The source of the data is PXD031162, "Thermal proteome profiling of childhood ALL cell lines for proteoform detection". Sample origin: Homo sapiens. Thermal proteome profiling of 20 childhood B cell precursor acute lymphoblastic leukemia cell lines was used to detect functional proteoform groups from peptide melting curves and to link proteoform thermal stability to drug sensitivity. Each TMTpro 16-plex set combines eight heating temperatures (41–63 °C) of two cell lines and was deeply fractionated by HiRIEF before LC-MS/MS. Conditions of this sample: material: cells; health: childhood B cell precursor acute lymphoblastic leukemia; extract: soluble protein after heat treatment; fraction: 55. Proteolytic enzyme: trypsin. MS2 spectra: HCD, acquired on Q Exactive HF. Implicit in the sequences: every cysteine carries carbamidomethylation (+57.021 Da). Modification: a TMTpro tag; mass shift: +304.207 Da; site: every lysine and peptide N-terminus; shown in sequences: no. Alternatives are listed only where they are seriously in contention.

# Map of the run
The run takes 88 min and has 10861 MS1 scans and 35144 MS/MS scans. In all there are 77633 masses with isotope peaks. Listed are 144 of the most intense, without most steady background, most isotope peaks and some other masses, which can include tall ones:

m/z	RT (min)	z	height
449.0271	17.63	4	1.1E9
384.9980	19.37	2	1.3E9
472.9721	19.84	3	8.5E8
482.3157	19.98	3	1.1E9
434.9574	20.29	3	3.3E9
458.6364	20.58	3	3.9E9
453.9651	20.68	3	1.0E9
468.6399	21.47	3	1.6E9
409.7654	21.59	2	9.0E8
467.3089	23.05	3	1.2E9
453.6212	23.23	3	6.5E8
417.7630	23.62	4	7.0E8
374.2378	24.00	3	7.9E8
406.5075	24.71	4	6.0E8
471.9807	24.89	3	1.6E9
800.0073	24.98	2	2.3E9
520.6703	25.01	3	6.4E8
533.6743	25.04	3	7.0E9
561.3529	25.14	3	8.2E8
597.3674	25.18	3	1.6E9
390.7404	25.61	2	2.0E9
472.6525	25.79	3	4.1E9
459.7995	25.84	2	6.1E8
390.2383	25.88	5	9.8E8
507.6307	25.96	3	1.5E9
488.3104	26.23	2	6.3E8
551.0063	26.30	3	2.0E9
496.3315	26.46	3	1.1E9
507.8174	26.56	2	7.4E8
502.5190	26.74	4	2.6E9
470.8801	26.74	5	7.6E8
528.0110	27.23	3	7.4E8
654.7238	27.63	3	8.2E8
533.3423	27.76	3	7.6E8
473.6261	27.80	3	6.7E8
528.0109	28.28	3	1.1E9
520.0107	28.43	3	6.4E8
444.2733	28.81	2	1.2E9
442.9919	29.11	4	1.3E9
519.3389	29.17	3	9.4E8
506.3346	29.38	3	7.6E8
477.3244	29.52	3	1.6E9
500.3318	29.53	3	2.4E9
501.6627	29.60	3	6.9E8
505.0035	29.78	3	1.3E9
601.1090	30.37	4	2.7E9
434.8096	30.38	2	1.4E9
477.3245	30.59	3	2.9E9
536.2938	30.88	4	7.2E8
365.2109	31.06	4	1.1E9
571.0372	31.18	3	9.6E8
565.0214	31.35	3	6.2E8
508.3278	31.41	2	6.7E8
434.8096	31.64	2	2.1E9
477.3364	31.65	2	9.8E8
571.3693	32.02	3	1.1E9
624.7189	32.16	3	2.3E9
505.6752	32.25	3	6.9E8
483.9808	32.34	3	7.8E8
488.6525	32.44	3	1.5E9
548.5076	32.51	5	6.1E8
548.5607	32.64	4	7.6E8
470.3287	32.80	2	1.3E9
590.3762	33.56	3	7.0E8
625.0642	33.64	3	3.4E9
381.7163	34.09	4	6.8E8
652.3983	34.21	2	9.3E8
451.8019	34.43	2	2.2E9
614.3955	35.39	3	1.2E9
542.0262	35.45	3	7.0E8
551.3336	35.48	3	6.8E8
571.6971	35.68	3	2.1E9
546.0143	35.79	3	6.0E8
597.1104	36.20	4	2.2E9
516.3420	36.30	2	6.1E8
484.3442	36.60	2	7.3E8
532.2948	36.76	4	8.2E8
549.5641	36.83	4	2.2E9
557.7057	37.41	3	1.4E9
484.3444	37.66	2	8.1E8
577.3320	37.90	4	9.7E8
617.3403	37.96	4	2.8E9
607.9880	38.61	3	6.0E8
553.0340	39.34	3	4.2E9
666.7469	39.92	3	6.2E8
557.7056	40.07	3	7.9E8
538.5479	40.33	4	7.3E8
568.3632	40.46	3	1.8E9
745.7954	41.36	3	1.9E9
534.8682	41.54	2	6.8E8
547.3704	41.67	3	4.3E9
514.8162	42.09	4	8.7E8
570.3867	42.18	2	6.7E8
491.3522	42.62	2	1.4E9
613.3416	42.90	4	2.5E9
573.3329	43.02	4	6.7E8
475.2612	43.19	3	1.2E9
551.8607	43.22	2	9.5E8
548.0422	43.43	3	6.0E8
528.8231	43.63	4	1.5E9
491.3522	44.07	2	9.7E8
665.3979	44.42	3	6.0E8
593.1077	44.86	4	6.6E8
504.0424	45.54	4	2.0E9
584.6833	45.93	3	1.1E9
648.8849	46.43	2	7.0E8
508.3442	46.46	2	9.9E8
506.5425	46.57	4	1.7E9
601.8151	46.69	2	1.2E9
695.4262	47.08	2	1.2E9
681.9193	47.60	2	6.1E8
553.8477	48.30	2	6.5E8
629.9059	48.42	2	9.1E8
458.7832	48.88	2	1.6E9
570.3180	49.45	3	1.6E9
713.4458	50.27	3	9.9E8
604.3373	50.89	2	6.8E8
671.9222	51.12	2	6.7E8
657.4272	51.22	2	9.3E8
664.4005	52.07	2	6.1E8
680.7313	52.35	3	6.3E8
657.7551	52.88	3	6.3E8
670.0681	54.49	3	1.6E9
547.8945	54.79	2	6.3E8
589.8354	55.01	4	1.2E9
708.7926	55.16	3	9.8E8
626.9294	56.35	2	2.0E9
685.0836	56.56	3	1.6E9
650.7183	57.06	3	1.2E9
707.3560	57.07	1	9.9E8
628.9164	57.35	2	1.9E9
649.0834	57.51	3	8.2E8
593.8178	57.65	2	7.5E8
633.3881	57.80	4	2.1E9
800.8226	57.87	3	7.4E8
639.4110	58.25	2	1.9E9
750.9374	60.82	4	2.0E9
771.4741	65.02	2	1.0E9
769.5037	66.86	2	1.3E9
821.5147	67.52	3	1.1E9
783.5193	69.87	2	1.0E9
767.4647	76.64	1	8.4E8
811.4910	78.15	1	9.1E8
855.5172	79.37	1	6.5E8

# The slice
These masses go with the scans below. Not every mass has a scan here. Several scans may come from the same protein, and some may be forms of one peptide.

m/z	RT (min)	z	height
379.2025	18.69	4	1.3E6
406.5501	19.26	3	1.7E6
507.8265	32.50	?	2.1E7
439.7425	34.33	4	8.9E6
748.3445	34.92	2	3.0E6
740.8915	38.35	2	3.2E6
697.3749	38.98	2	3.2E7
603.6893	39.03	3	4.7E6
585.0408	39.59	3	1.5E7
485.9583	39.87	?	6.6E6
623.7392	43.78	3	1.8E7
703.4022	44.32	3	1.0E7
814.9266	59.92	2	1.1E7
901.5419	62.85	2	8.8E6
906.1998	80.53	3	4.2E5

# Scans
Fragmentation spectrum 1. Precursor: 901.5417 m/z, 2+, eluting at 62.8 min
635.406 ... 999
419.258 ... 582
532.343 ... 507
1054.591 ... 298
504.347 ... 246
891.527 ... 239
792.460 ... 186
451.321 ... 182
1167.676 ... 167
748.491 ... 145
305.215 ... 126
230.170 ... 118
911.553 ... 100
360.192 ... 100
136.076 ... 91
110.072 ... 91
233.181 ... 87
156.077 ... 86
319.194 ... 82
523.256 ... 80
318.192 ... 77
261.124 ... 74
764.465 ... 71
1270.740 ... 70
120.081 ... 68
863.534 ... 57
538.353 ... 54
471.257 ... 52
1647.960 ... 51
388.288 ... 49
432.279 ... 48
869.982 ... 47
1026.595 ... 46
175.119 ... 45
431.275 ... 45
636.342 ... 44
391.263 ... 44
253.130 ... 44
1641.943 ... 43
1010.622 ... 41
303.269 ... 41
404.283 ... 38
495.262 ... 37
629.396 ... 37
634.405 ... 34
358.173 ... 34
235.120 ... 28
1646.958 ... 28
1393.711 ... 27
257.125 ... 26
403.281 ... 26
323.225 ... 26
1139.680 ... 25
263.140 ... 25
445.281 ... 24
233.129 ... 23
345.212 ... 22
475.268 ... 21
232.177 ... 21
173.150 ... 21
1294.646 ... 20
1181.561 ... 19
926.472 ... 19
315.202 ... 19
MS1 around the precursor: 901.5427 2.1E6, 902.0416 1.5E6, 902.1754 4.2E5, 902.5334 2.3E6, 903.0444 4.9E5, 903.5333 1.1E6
Peak labels:
* 451.321 = y1
* 538.353 = y2
* 635.406 = y3
* 748.491 = y4
* 911.553 = y5
* 1010.622 = y6
* 1270.740 = y8
* 419.258 = b1
* 532.343 = b2
* 629.396 = b3
* 792.460 = b4
* 891.527 = b5
* 1054.591 = b6
* 1167.676 = b7
* 391.263 = a1
* 504.347 = a2
* 764.465 = a4
* 863.534 = a5
* 1026.595 = a6
* 1139.680 = a7
* 233.129 = int(PY-28)
* 261.124 = int(PY)
* 263.140 = int(YV)
* 360.192 = int(PYV)
* 523.256 = int(PYVY)
* 636.342 = int(PYVYI)
* 136.076 = imm Y
* 305.215 = tag ion
Assignment: NLPYVYIPSK (very strong)

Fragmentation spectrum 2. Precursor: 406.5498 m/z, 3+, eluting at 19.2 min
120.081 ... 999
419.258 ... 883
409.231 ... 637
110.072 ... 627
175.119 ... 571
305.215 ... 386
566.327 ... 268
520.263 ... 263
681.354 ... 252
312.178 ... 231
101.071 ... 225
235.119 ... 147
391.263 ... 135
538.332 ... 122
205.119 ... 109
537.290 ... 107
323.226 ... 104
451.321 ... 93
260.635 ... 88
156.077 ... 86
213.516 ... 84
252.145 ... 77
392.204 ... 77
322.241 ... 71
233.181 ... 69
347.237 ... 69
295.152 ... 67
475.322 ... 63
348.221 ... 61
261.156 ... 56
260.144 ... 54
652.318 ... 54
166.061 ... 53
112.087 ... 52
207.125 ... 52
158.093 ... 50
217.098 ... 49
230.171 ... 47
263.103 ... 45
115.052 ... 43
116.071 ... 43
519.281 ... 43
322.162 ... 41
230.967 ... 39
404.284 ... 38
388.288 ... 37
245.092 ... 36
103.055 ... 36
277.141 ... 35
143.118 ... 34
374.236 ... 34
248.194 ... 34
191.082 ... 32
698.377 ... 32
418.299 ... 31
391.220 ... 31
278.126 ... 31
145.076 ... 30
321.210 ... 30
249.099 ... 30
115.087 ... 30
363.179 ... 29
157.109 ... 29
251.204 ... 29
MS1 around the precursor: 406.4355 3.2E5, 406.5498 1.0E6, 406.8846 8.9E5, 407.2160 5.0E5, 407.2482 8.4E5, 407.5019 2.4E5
Peak labels:
* 175.119 = y1
* 312.178 = y2
* 409.231 = y3
* 205.119 = y3^2
* 537.290 = y4
* 652.318 = y5
* 419.258 = b1
* 566.327 = b2
* 681.354 = b3
* 157.109 = y1-18
* 158.093 = y1-17
* 295.152 = y2-17
* 391.220 = y3-18
* 392.204 = y3-17
* 519.281 = y4-18
* 520.263 = y4-17
* 260.635 = y4-17^2
* 391.263 = a1
* 538.332 = a2
* 207.125 = int(PH-28)
* 235.119 = int(PH)
* 263.103 = int(FD)
* 363.179 = int(QPH)
* 101.071 = imm Q
* 110.072 = imm H
* 112.087 = imm R-17
* 120.081 = imm F
* 305.215 = tag ion
Assignment: NFDQPHR (very strong)

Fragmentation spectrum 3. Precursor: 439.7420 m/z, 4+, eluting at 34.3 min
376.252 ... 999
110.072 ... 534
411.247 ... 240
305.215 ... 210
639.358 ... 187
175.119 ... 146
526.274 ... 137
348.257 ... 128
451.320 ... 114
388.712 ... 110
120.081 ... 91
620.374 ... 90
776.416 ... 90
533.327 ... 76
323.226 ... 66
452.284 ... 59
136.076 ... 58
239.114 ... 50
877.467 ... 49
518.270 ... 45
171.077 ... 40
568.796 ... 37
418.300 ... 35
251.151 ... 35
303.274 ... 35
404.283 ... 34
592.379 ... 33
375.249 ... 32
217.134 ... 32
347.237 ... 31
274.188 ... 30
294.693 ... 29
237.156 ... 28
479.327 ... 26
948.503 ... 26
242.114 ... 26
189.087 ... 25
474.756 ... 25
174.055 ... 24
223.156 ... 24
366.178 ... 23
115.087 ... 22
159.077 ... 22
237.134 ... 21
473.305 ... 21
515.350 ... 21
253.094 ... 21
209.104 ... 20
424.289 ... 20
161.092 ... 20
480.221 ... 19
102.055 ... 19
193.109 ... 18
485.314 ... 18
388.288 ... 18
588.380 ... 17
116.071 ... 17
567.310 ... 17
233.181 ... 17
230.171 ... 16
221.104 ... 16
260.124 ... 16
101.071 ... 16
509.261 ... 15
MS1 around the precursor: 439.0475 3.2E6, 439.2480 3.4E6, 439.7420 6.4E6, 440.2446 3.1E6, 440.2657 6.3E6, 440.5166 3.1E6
Peak labels:
* 175.119 = y1
* 274.188 = y2
* 411.247 = y3
* 526.274 = y4
* 639.358 = y5
* 776.416 = y6
* 388.712 = y6^2
* 877.467 = y7
* 948.503 = y8
* 474.756 = y8^2
* 518.270 = y9^2
* 568.796 = y10^2
* 376.252 = b1
* 473.305 = b2
* 620.374 = b3
* 509.261 = y9-18^2
* 348.257 = a1
* 592.379 = a3
* 159.077 = int(SA)
* 161.092 = int(TS-28)
* 171.077 = int(TS-18)
* 189.087 = int(TS)
* 221.104 = int(TH-18)
* 223.156 = int(HL-28)
* 237.134 = int(HV)
* 239.114 = int(TH)
* 242.114 = int(TSA-18)
* 251.151 = int(HL)
* 253.094 = int(DH)
* 260.124 = int(TSA)
* 366.178 = int(HLD)
* 110.072 = imm H
* 120.081 = imm F
* 305.215 = tag ion
Assignment: APFTSATHLDHVR (very strong)

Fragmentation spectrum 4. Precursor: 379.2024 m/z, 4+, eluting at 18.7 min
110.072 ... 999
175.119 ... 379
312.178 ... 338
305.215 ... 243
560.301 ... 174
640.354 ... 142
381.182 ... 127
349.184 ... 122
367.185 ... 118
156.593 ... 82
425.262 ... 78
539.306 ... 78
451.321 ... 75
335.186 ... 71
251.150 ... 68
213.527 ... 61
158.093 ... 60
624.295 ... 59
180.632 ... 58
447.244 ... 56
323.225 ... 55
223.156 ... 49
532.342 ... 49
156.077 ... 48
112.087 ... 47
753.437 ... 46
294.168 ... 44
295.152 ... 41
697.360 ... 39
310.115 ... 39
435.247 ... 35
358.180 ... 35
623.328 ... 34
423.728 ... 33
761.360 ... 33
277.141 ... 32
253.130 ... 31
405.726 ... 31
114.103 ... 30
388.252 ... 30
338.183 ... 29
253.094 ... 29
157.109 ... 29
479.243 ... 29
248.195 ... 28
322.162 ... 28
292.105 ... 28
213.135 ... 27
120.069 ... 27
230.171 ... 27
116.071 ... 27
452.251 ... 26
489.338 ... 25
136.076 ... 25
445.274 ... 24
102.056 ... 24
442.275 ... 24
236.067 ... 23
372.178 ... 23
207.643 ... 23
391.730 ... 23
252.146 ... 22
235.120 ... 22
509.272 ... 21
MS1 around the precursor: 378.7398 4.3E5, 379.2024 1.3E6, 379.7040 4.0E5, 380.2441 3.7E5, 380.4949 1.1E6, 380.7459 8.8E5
Peak labels:
* 175.119 = y1
* 312.178 = y2
* 156.593 = y2^2
* 425.262 = y3
* 213.135 = y3^2
* 539.306 = y4
* 640.354 = y5
* 753.437 = y6
* 452.251 = b1
* 509.272 = b2
* 624.295 = b3
* 761.360 = b4
* 381.182 = b4^2
* 157.109 = y1-18
* 158.093 = y1-17
* 294.168 = y2-18
* 295.152 = y2-17
* 623.328 = y5-17
* 445.274 = b2-64
* 560.301 = b3-64
* 697.360 = b4-64
* 372.178 = b4-18^2
* 479.243 = b6-18^2
* 223.156 = int(HL-28)
* 251.150 = int(HL)
* 253.094 = int(DH)
* 310.115 = int(GDH)
* 110.072 = imm H
* 112.087 = imm R-17
* 305.215 = tag ion
Assignment: M(ox)GDHLTNLHR (very strong)

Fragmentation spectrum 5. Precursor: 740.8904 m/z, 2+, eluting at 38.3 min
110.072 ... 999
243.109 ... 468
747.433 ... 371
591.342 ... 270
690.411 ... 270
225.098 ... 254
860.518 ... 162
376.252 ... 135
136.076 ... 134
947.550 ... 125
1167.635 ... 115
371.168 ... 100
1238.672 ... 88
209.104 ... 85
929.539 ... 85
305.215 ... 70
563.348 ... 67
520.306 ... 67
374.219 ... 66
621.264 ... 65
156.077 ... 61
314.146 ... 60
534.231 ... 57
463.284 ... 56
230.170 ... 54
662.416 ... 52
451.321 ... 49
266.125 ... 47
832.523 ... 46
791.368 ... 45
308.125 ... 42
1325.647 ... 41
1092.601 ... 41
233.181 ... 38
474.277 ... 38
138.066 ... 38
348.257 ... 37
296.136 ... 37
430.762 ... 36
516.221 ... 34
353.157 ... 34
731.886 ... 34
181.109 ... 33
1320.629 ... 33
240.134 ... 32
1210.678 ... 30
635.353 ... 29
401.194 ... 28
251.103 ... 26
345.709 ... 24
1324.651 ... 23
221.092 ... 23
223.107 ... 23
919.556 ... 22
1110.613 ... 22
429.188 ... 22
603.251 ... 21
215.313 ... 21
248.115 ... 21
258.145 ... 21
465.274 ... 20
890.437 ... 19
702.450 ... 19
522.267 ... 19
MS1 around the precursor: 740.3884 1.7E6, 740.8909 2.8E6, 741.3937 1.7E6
Peak labels:
* 243.109 = y2
* 314.146 = y3
* 371.168 = y4
* 534.231 = y5
* 621.264 = y6
* 791.368 = y8
* 890.437 = y9
* 376.252 = b1
* 463.284 = b2
* 520.306 = b3
* 591.342 = b4
* 690.411 = b5
* 747.433 = b6
* 860.518 = b7
* 947.550 = b8
* 1110.613 = b9
* 1167.635 = b10
* 1238.672 = b11
* 225.098 = y2-18
* 296.136 = y3-18
* 353.157 = y4-18
* 516.221 = y5-18
* 603.251 = y6-18
* 929.539 = b8-18
* 1092.601 = b9-18
* 348.257 = a1
* 563.348 = a4
* 662.416 = a5
* 832.523 = a7
* 919.556 = a8
* 1210.678 = a11
* 731.886 = parent-18^2
* 181.109 = int(AH-28)
* 209.104 = int(AH)
* 221.092 = int(YG)
* 223.107 = int(SY-28)
* 240.134 = int(GLS-18)
* 251.103 = int(SY)
* 258.145 = int(GLS)
* 266.125 = int(GAH)
* 308.125 = int(SYG)
* 429.188 = int(YGAH)
* 110.072 = imm H
* 136.076 = imm Y
* 305.215 = tag ion
Assignment: ASGAVGLSYGAHS (very strong)

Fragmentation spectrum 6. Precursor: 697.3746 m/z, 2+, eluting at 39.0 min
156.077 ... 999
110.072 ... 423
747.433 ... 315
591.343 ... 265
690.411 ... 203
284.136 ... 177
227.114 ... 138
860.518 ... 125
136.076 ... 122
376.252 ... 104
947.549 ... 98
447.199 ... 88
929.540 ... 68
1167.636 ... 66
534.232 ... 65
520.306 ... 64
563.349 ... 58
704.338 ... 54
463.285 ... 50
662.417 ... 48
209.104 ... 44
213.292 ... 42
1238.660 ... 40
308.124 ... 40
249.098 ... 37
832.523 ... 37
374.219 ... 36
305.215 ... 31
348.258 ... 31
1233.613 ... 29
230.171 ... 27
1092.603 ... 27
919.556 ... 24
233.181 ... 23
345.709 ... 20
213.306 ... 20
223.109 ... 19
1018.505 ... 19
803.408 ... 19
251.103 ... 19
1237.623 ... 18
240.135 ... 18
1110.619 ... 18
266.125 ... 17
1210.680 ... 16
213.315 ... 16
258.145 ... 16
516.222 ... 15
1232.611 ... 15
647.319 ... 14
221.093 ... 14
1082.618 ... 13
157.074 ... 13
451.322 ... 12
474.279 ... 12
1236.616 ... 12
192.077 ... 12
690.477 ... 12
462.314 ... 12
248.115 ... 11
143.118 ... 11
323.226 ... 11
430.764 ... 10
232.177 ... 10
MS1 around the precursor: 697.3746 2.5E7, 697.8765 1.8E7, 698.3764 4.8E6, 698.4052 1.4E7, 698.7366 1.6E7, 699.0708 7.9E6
Against scan 5, this peptide measures about 87.03 Da lighter. Shared peaks include scan 5's b3, b4, b5, b6, b7, b8, b9 and b10. Moved by the same mass: scan 5's y2 to 156.077 (y1 here), y3 to 227.114 (y2 here), y4 to 284.136 (y3 here), y5 to 447.199 (y4 here), y6 to 534.232 (y5 here).
Peak labels:
* 156.077 = y1
* 227.114 = y2
* 284.136 = y3
* 447.199 = y4
* 534.232 = y5
* 647.319 = y6
* 704.338 = y7
* 803.408 = y8
* 1018.505 = y11
* 376.252 = b1
* 463.285 = b2
* 520.306 = b3
* 591.343 = b4
* 690.411 = b5
* 747.433 = b6
* 860.518 = b7
* 947.549 = b8
* 1110.619 = b9
* 1167.636 = b10
* 209.104 = y2-18
* 266.125 = y3-18
* 516.222 = y5-18
* 929.540 = b8-18
* 1092.603 = b9-18
* 348.258 = a1
* 563.349 = a4
* 662.417 = a5
* 832.523 = a7
* 919.556 = a8
* 1082.618 = a9
* 221.093 = int(YG)
* 223.109 = int(SY-28)
* 240.135 = int(GLS-18)
* 251.103 = int(SY)
* 258.145 = int(GLS)
* 308.124 = int(SYG)
* 110.072 = imm H
* 136.076 = imm Y
* 305.215 = tag ion
Assignment: ASGAVGLSYGAH (very strong)

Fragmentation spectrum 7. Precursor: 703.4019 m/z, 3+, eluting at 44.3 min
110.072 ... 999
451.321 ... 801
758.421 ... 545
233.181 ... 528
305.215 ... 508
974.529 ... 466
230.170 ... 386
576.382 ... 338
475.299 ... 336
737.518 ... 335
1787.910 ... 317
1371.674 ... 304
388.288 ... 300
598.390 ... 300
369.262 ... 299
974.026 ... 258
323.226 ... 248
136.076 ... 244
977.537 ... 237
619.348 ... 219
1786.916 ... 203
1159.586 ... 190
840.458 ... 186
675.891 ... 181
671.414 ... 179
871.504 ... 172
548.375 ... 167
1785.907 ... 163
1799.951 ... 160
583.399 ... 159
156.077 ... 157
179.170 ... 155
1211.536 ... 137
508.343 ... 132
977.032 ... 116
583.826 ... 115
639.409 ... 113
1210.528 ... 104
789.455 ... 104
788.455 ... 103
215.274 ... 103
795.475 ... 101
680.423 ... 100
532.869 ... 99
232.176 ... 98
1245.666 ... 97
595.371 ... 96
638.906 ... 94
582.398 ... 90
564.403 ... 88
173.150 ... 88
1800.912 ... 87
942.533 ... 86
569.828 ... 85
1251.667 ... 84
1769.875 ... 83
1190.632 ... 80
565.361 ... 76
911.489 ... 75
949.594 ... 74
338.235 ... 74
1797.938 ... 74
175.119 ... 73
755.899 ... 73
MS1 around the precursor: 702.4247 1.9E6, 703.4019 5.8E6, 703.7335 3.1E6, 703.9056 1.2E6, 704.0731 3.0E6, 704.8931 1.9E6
Peak labels:
* 451.321 = y1
* 598.390 = y2
* 758.421 = y3
* 871.504 = y4
* 942.533 = y5
* 1159.586 = y7
* 1371.674 = y9
* 737.518 = b1
* 369.262 = b1^2
* 949.594 = b3
* 475.299 = b3^2
* 583.826 = b5^2
* 619.348 = b6^2
* 675.891 = b7^2
* 755.899 = b8^2
* 305.215 = tag ion
Assignment: KPDGCAICFK (very strong)

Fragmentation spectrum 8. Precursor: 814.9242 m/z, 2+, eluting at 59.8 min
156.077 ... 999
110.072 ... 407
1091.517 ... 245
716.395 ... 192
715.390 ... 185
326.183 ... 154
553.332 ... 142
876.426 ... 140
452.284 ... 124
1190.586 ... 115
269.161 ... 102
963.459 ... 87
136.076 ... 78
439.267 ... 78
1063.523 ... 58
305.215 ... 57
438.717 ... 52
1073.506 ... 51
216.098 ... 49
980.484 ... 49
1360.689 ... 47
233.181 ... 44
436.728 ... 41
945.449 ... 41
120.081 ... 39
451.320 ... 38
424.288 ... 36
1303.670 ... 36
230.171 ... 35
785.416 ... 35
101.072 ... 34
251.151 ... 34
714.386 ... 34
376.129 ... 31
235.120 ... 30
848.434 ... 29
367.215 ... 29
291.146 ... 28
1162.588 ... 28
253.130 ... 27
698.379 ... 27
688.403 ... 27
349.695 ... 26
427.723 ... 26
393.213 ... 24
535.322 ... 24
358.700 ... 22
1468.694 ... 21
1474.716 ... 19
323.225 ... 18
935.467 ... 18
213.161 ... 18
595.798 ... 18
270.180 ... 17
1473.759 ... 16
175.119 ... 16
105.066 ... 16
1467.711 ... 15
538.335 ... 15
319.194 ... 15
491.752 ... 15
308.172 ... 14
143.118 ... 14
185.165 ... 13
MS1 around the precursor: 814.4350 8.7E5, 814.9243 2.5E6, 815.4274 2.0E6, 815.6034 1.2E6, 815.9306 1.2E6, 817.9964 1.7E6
Peak labels:
* 156.077 = y1
* 269.161 = y2
* 326.183 = y3
* 439.267 = y4
* 538.335 = y5
* 452.284 = b1
* 553.332 = b2
* 716.395 = b3
* 876.426 = b4
* 963.459 = b5
* 1091.517 = b6
* 1190.586 = b7
* 1303.670 = b8
* 1360.689 = b9
* 251.151 = y2-18
* 308.172 = y3-18
* 535.322 = b2-18
* 698.379 = b3-18
* 945.449 = b5-18
* 1073.506 = b6-18
* 424.288 = a1
* 688.403 = a3
* 848.434 = a4
* 935.467 = a5
* 1063.523 = a6
* 1162.588 = a7
* 185.165 = int(VL-28)
* 213.161 = int(VL)
* 216.098 = int(SQ)
* 270.180 = int(VLG)
* 376.129 = int(CSQ)
* 101.072 = imm Q
* 110.072 = imm H
* 120.081 = imm F
* 136.076 = imm Y
* 305.215 = tag ion
Assignment: FTYCSQVLGLH (very strong)

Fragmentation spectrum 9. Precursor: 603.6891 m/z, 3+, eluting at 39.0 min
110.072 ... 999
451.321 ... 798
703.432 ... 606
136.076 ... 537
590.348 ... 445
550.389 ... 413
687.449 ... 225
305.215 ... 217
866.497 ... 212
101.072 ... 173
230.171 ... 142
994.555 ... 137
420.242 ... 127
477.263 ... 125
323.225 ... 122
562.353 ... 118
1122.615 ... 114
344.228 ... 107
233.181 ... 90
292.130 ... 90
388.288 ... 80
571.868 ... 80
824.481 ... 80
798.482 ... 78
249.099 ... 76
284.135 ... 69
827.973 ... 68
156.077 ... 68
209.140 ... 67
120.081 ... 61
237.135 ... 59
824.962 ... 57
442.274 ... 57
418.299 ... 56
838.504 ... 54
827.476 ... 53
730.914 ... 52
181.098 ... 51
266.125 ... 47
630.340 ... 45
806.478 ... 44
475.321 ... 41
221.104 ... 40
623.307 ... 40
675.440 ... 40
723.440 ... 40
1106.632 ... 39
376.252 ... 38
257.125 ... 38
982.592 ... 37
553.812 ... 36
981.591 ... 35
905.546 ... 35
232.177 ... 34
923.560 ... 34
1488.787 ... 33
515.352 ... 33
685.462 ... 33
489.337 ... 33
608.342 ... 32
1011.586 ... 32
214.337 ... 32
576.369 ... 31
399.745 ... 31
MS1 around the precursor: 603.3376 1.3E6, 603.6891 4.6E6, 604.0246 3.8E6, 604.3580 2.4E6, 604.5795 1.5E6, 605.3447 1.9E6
Peak labels:
* 451.321 = y1
* 550.389 = y2
* 687.449 = y3
* 344.228 = y3^2
* 1106.632 = y6
* 420.242 = b1
* 477.263 = b2
* 590.348 = b3
* 703.432 = b4
* 866.497 = b5
* 994.555 = b6
* 1122.615 = b7
* 630.340 = b8^2
* 798.482 = y4-17
* 399.745 = y4-17^2
* 562.353 = a3
* 675.440 = a4
* 838.504 = a5
* 209.140 = int(HV-28)
* 237.135 = int(HV)
* 257.125 = int(QQ)
* 266.125 = int(QH)
* 292.130 = int(YQ)
* 101.072 = imm Q
* 110.072 = imm H
* 136.076 = imm Y
* 305.215 = tag ion
Assignment: DGILYQQHVK (very strong)

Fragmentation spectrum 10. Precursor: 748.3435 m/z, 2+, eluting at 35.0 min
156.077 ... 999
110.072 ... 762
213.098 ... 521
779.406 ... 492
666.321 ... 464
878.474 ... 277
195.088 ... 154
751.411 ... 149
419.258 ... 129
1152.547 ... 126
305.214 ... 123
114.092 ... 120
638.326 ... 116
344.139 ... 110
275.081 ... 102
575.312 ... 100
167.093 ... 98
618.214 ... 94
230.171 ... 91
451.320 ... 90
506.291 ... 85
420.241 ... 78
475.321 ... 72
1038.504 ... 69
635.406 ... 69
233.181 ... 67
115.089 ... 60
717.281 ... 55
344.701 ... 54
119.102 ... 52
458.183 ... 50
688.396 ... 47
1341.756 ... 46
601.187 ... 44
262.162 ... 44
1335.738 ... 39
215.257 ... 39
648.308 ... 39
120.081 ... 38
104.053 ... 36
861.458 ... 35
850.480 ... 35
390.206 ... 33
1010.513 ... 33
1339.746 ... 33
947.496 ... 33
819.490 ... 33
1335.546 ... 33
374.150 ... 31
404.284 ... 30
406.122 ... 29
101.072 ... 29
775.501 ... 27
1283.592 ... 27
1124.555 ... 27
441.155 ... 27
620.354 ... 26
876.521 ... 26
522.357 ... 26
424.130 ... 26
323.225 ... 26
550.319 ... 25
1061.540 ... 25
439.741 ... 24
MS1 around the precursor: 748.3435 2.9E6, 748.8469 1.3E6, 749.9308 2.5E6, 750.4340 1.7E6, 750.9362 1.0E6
Peak labels:
* 156.077 = y1
* 213.098 = y2
* 344.139 = y3
* 458.183 = y4
* 618.214 = y5
* 717.281 = y6
* 419.258 = b1
* 506.291 = b2
* 666.321 = b3
* 779.406 = b4
* 878.474 = b5
* 1038.504 = b6
* 1152.547 = b7
* 1283.592 = b8
* 195.088 = y2-18
* 441.155 = y4-17
* 601.187 = y5-17
* 648.308 = b3-18
* 638.326 = a3
* 751.411 = a4
* 850.480 = a5
* 1010.513 = a6
* 1124.555 = a7
* 275.081 = int(CN)
* 374.150 = int(VCN)
* 406.122 = int(CNM)
* 104.053 = imm M
* 110.072 = imm H
* 305.214 = tag ion
Assignment: NSCIVCNMGH (very strong)

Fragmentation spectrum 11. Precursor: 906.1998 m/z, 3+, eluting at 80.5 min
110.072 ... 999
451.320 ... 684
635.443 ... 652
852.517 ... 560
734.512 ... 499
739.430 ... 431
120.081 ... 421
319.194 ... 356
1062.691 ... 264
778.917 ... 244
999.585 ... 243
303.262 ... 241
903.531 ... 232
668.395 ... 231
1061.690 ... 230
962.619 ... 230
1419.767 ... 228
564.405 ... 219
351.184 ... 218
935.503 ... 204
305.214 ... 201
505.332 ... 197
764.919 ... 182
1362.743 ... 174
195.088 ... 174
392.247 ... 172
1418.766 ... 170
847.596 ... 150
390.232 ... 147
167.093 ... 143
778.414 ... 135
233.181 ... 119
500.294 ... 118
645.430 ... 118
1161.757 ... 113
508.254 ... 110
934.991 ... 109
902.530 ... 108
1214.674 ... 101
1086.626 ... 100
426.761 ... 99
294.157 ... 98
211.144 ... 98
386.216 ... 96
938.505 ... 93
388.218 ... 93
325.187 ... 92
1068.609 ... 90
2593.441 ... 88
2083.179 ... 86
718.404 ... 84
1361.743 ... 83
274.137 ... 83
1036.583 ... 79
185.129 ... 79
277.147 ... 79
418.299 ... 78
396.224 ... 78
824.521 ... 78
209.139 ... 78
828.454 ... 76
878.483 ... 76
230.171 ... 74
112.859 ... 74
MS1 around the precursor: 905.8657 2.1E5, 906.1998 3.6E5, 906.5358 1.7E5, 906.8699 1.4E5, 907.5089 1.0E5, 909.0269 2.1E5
Peak labels:
* 451.320 = y1
* 564.405 = y2
* 635.443 = y3
* 734.512 = y4
* 847.596 = y5
* 962.619 = y6
* 1061.690 = y7
* 392.247 = b1
* 505.332 = b2
* 668.395 = b3
* 739.430 = b4
* 852.517 = b5
* 999.585 = b6
* 1086.626 = b7
* 1214.674 = b8
* 1361.743 = b9
* 1418.766 = b10
* 778.414 = b11^2
* 934.991 = b14^2
* 1068.609 = b7-18
* 824.521 = a5
* 167.093 = int(GH-28)
* 185.129 = int(AL)
* 195.088 = int(GH)
* 294.157 = int(GHV)
* 110.072 = imm H
* 120.081 = imm F
* 305.214 = tag ion
* 778.917 = b11^2 M+1
* 1062.691 = y7 M+1
* 1362.743 = b9 M+1
* 1419.767 = b10 M+1
Assignment: SLYALFSQFGHVVDIVALK via the M+1 peak (very strong)

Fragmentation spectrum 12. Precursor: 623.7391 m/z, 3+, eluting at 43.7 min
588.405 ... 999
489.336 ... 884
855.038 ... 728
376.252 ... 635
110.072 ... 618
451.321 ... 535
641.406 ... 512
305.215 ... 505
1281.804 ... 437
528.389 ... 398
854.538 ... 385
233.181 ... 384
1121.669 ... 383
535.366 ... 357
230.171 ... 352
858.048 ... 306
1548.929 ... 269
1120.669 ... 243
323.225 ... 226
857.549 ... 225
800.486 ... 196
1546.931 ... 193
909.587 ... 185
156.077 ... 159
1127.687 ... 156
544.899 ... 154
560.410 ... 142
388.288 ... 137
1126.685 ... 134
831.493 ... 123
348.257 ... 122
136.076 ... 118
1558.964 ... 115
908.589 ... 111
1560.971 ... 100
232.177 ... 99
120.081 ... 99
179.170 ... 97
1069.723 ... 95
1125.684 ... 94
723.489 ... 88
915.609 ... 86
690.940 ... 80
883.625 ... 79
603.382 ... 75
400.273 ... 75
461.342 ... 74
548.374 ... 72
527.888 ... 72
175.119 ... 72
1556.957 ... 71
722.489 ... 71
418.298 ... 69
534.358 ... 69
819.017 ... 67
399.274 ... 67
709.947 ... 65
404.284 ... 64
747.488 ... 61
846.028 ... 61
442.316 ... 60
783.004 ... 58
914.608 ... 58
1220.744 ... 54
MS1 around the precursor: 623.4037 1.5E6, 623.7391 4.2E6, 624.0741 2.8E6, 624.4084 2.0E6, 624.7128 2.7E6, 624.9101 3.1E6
Peak labels:
* 451.321 = y1
* 883.625 = y2
* 442.316 = y2^2
* 1069.723 = y4
* 535.366 = y4^2
* 1281.804 = y6
* 641.406 = y6^2
* 690.940 = y7^2
* 747.488 = y8^2
* 376.252 = b1
* 489.336 = b2
* 588.405 = b3
* 800.486 = b5
* 709.947 = b8^2
* 348.257 = a1
* 461.342 = a2
* 560.410 = a3
* 831.493 = int(PDSVK)
* 305.215 = tag ion
Assignment: ALVPDSVKK (very strong)

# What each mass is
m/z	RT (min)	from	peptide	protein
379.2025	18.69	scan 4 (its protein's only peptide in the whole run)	M(ox)GDHLTNLHR	FTL (rests on one peptide)
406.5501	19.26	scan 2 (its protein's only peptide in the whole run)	NFDQPHR	DICER1 (rests on one peptide)
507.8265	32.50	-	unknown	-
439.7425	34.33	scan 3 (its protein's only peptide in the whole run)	APFTSATHLDHVR	ARFGEF2 (rests on one peptide)
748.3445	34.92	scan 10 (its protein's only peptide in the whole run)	NSCIVCNMGH	AHCYL1 (or a close relative) (rests on one peptide)
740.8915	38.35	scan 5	ASGAVGLSYGAHS	IVD
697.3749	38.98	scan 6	ASGAVGLSYGAH	IVD
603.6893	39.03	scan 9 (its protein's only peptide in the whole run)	DGILYQQHVK	DOK3 (rests on one peptide)
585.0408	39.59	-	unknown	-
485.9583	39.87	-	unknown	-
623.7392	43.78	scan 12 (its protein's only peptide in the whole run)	ALVPDSVKK	ENY2 (rests on one peptide)
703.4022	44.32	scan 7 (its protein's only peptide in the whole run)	KPDGCAICFK	ANGEL2 (rests on one peptide)
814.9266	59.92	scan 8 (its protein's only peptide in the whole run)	FTYCSQVLGLH	TRIM25 (rests on one peptide)
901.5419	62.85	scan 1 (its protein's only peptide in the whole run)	NLPYVYIPSK	NHP2 (rests on one peptide)
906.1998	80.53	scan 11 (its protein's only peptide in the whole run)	SLYALFSQFGHVVDIVALK via the M+1 peak	SNRPB2 (rests on one peptide)

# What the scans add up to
- Scans 5 and 6: 2 peptides of Isovaleryl-CoA dehydrogenase, mitochondrial (IVD, P26440). These scans cover residues 121-133 of its 426 residues.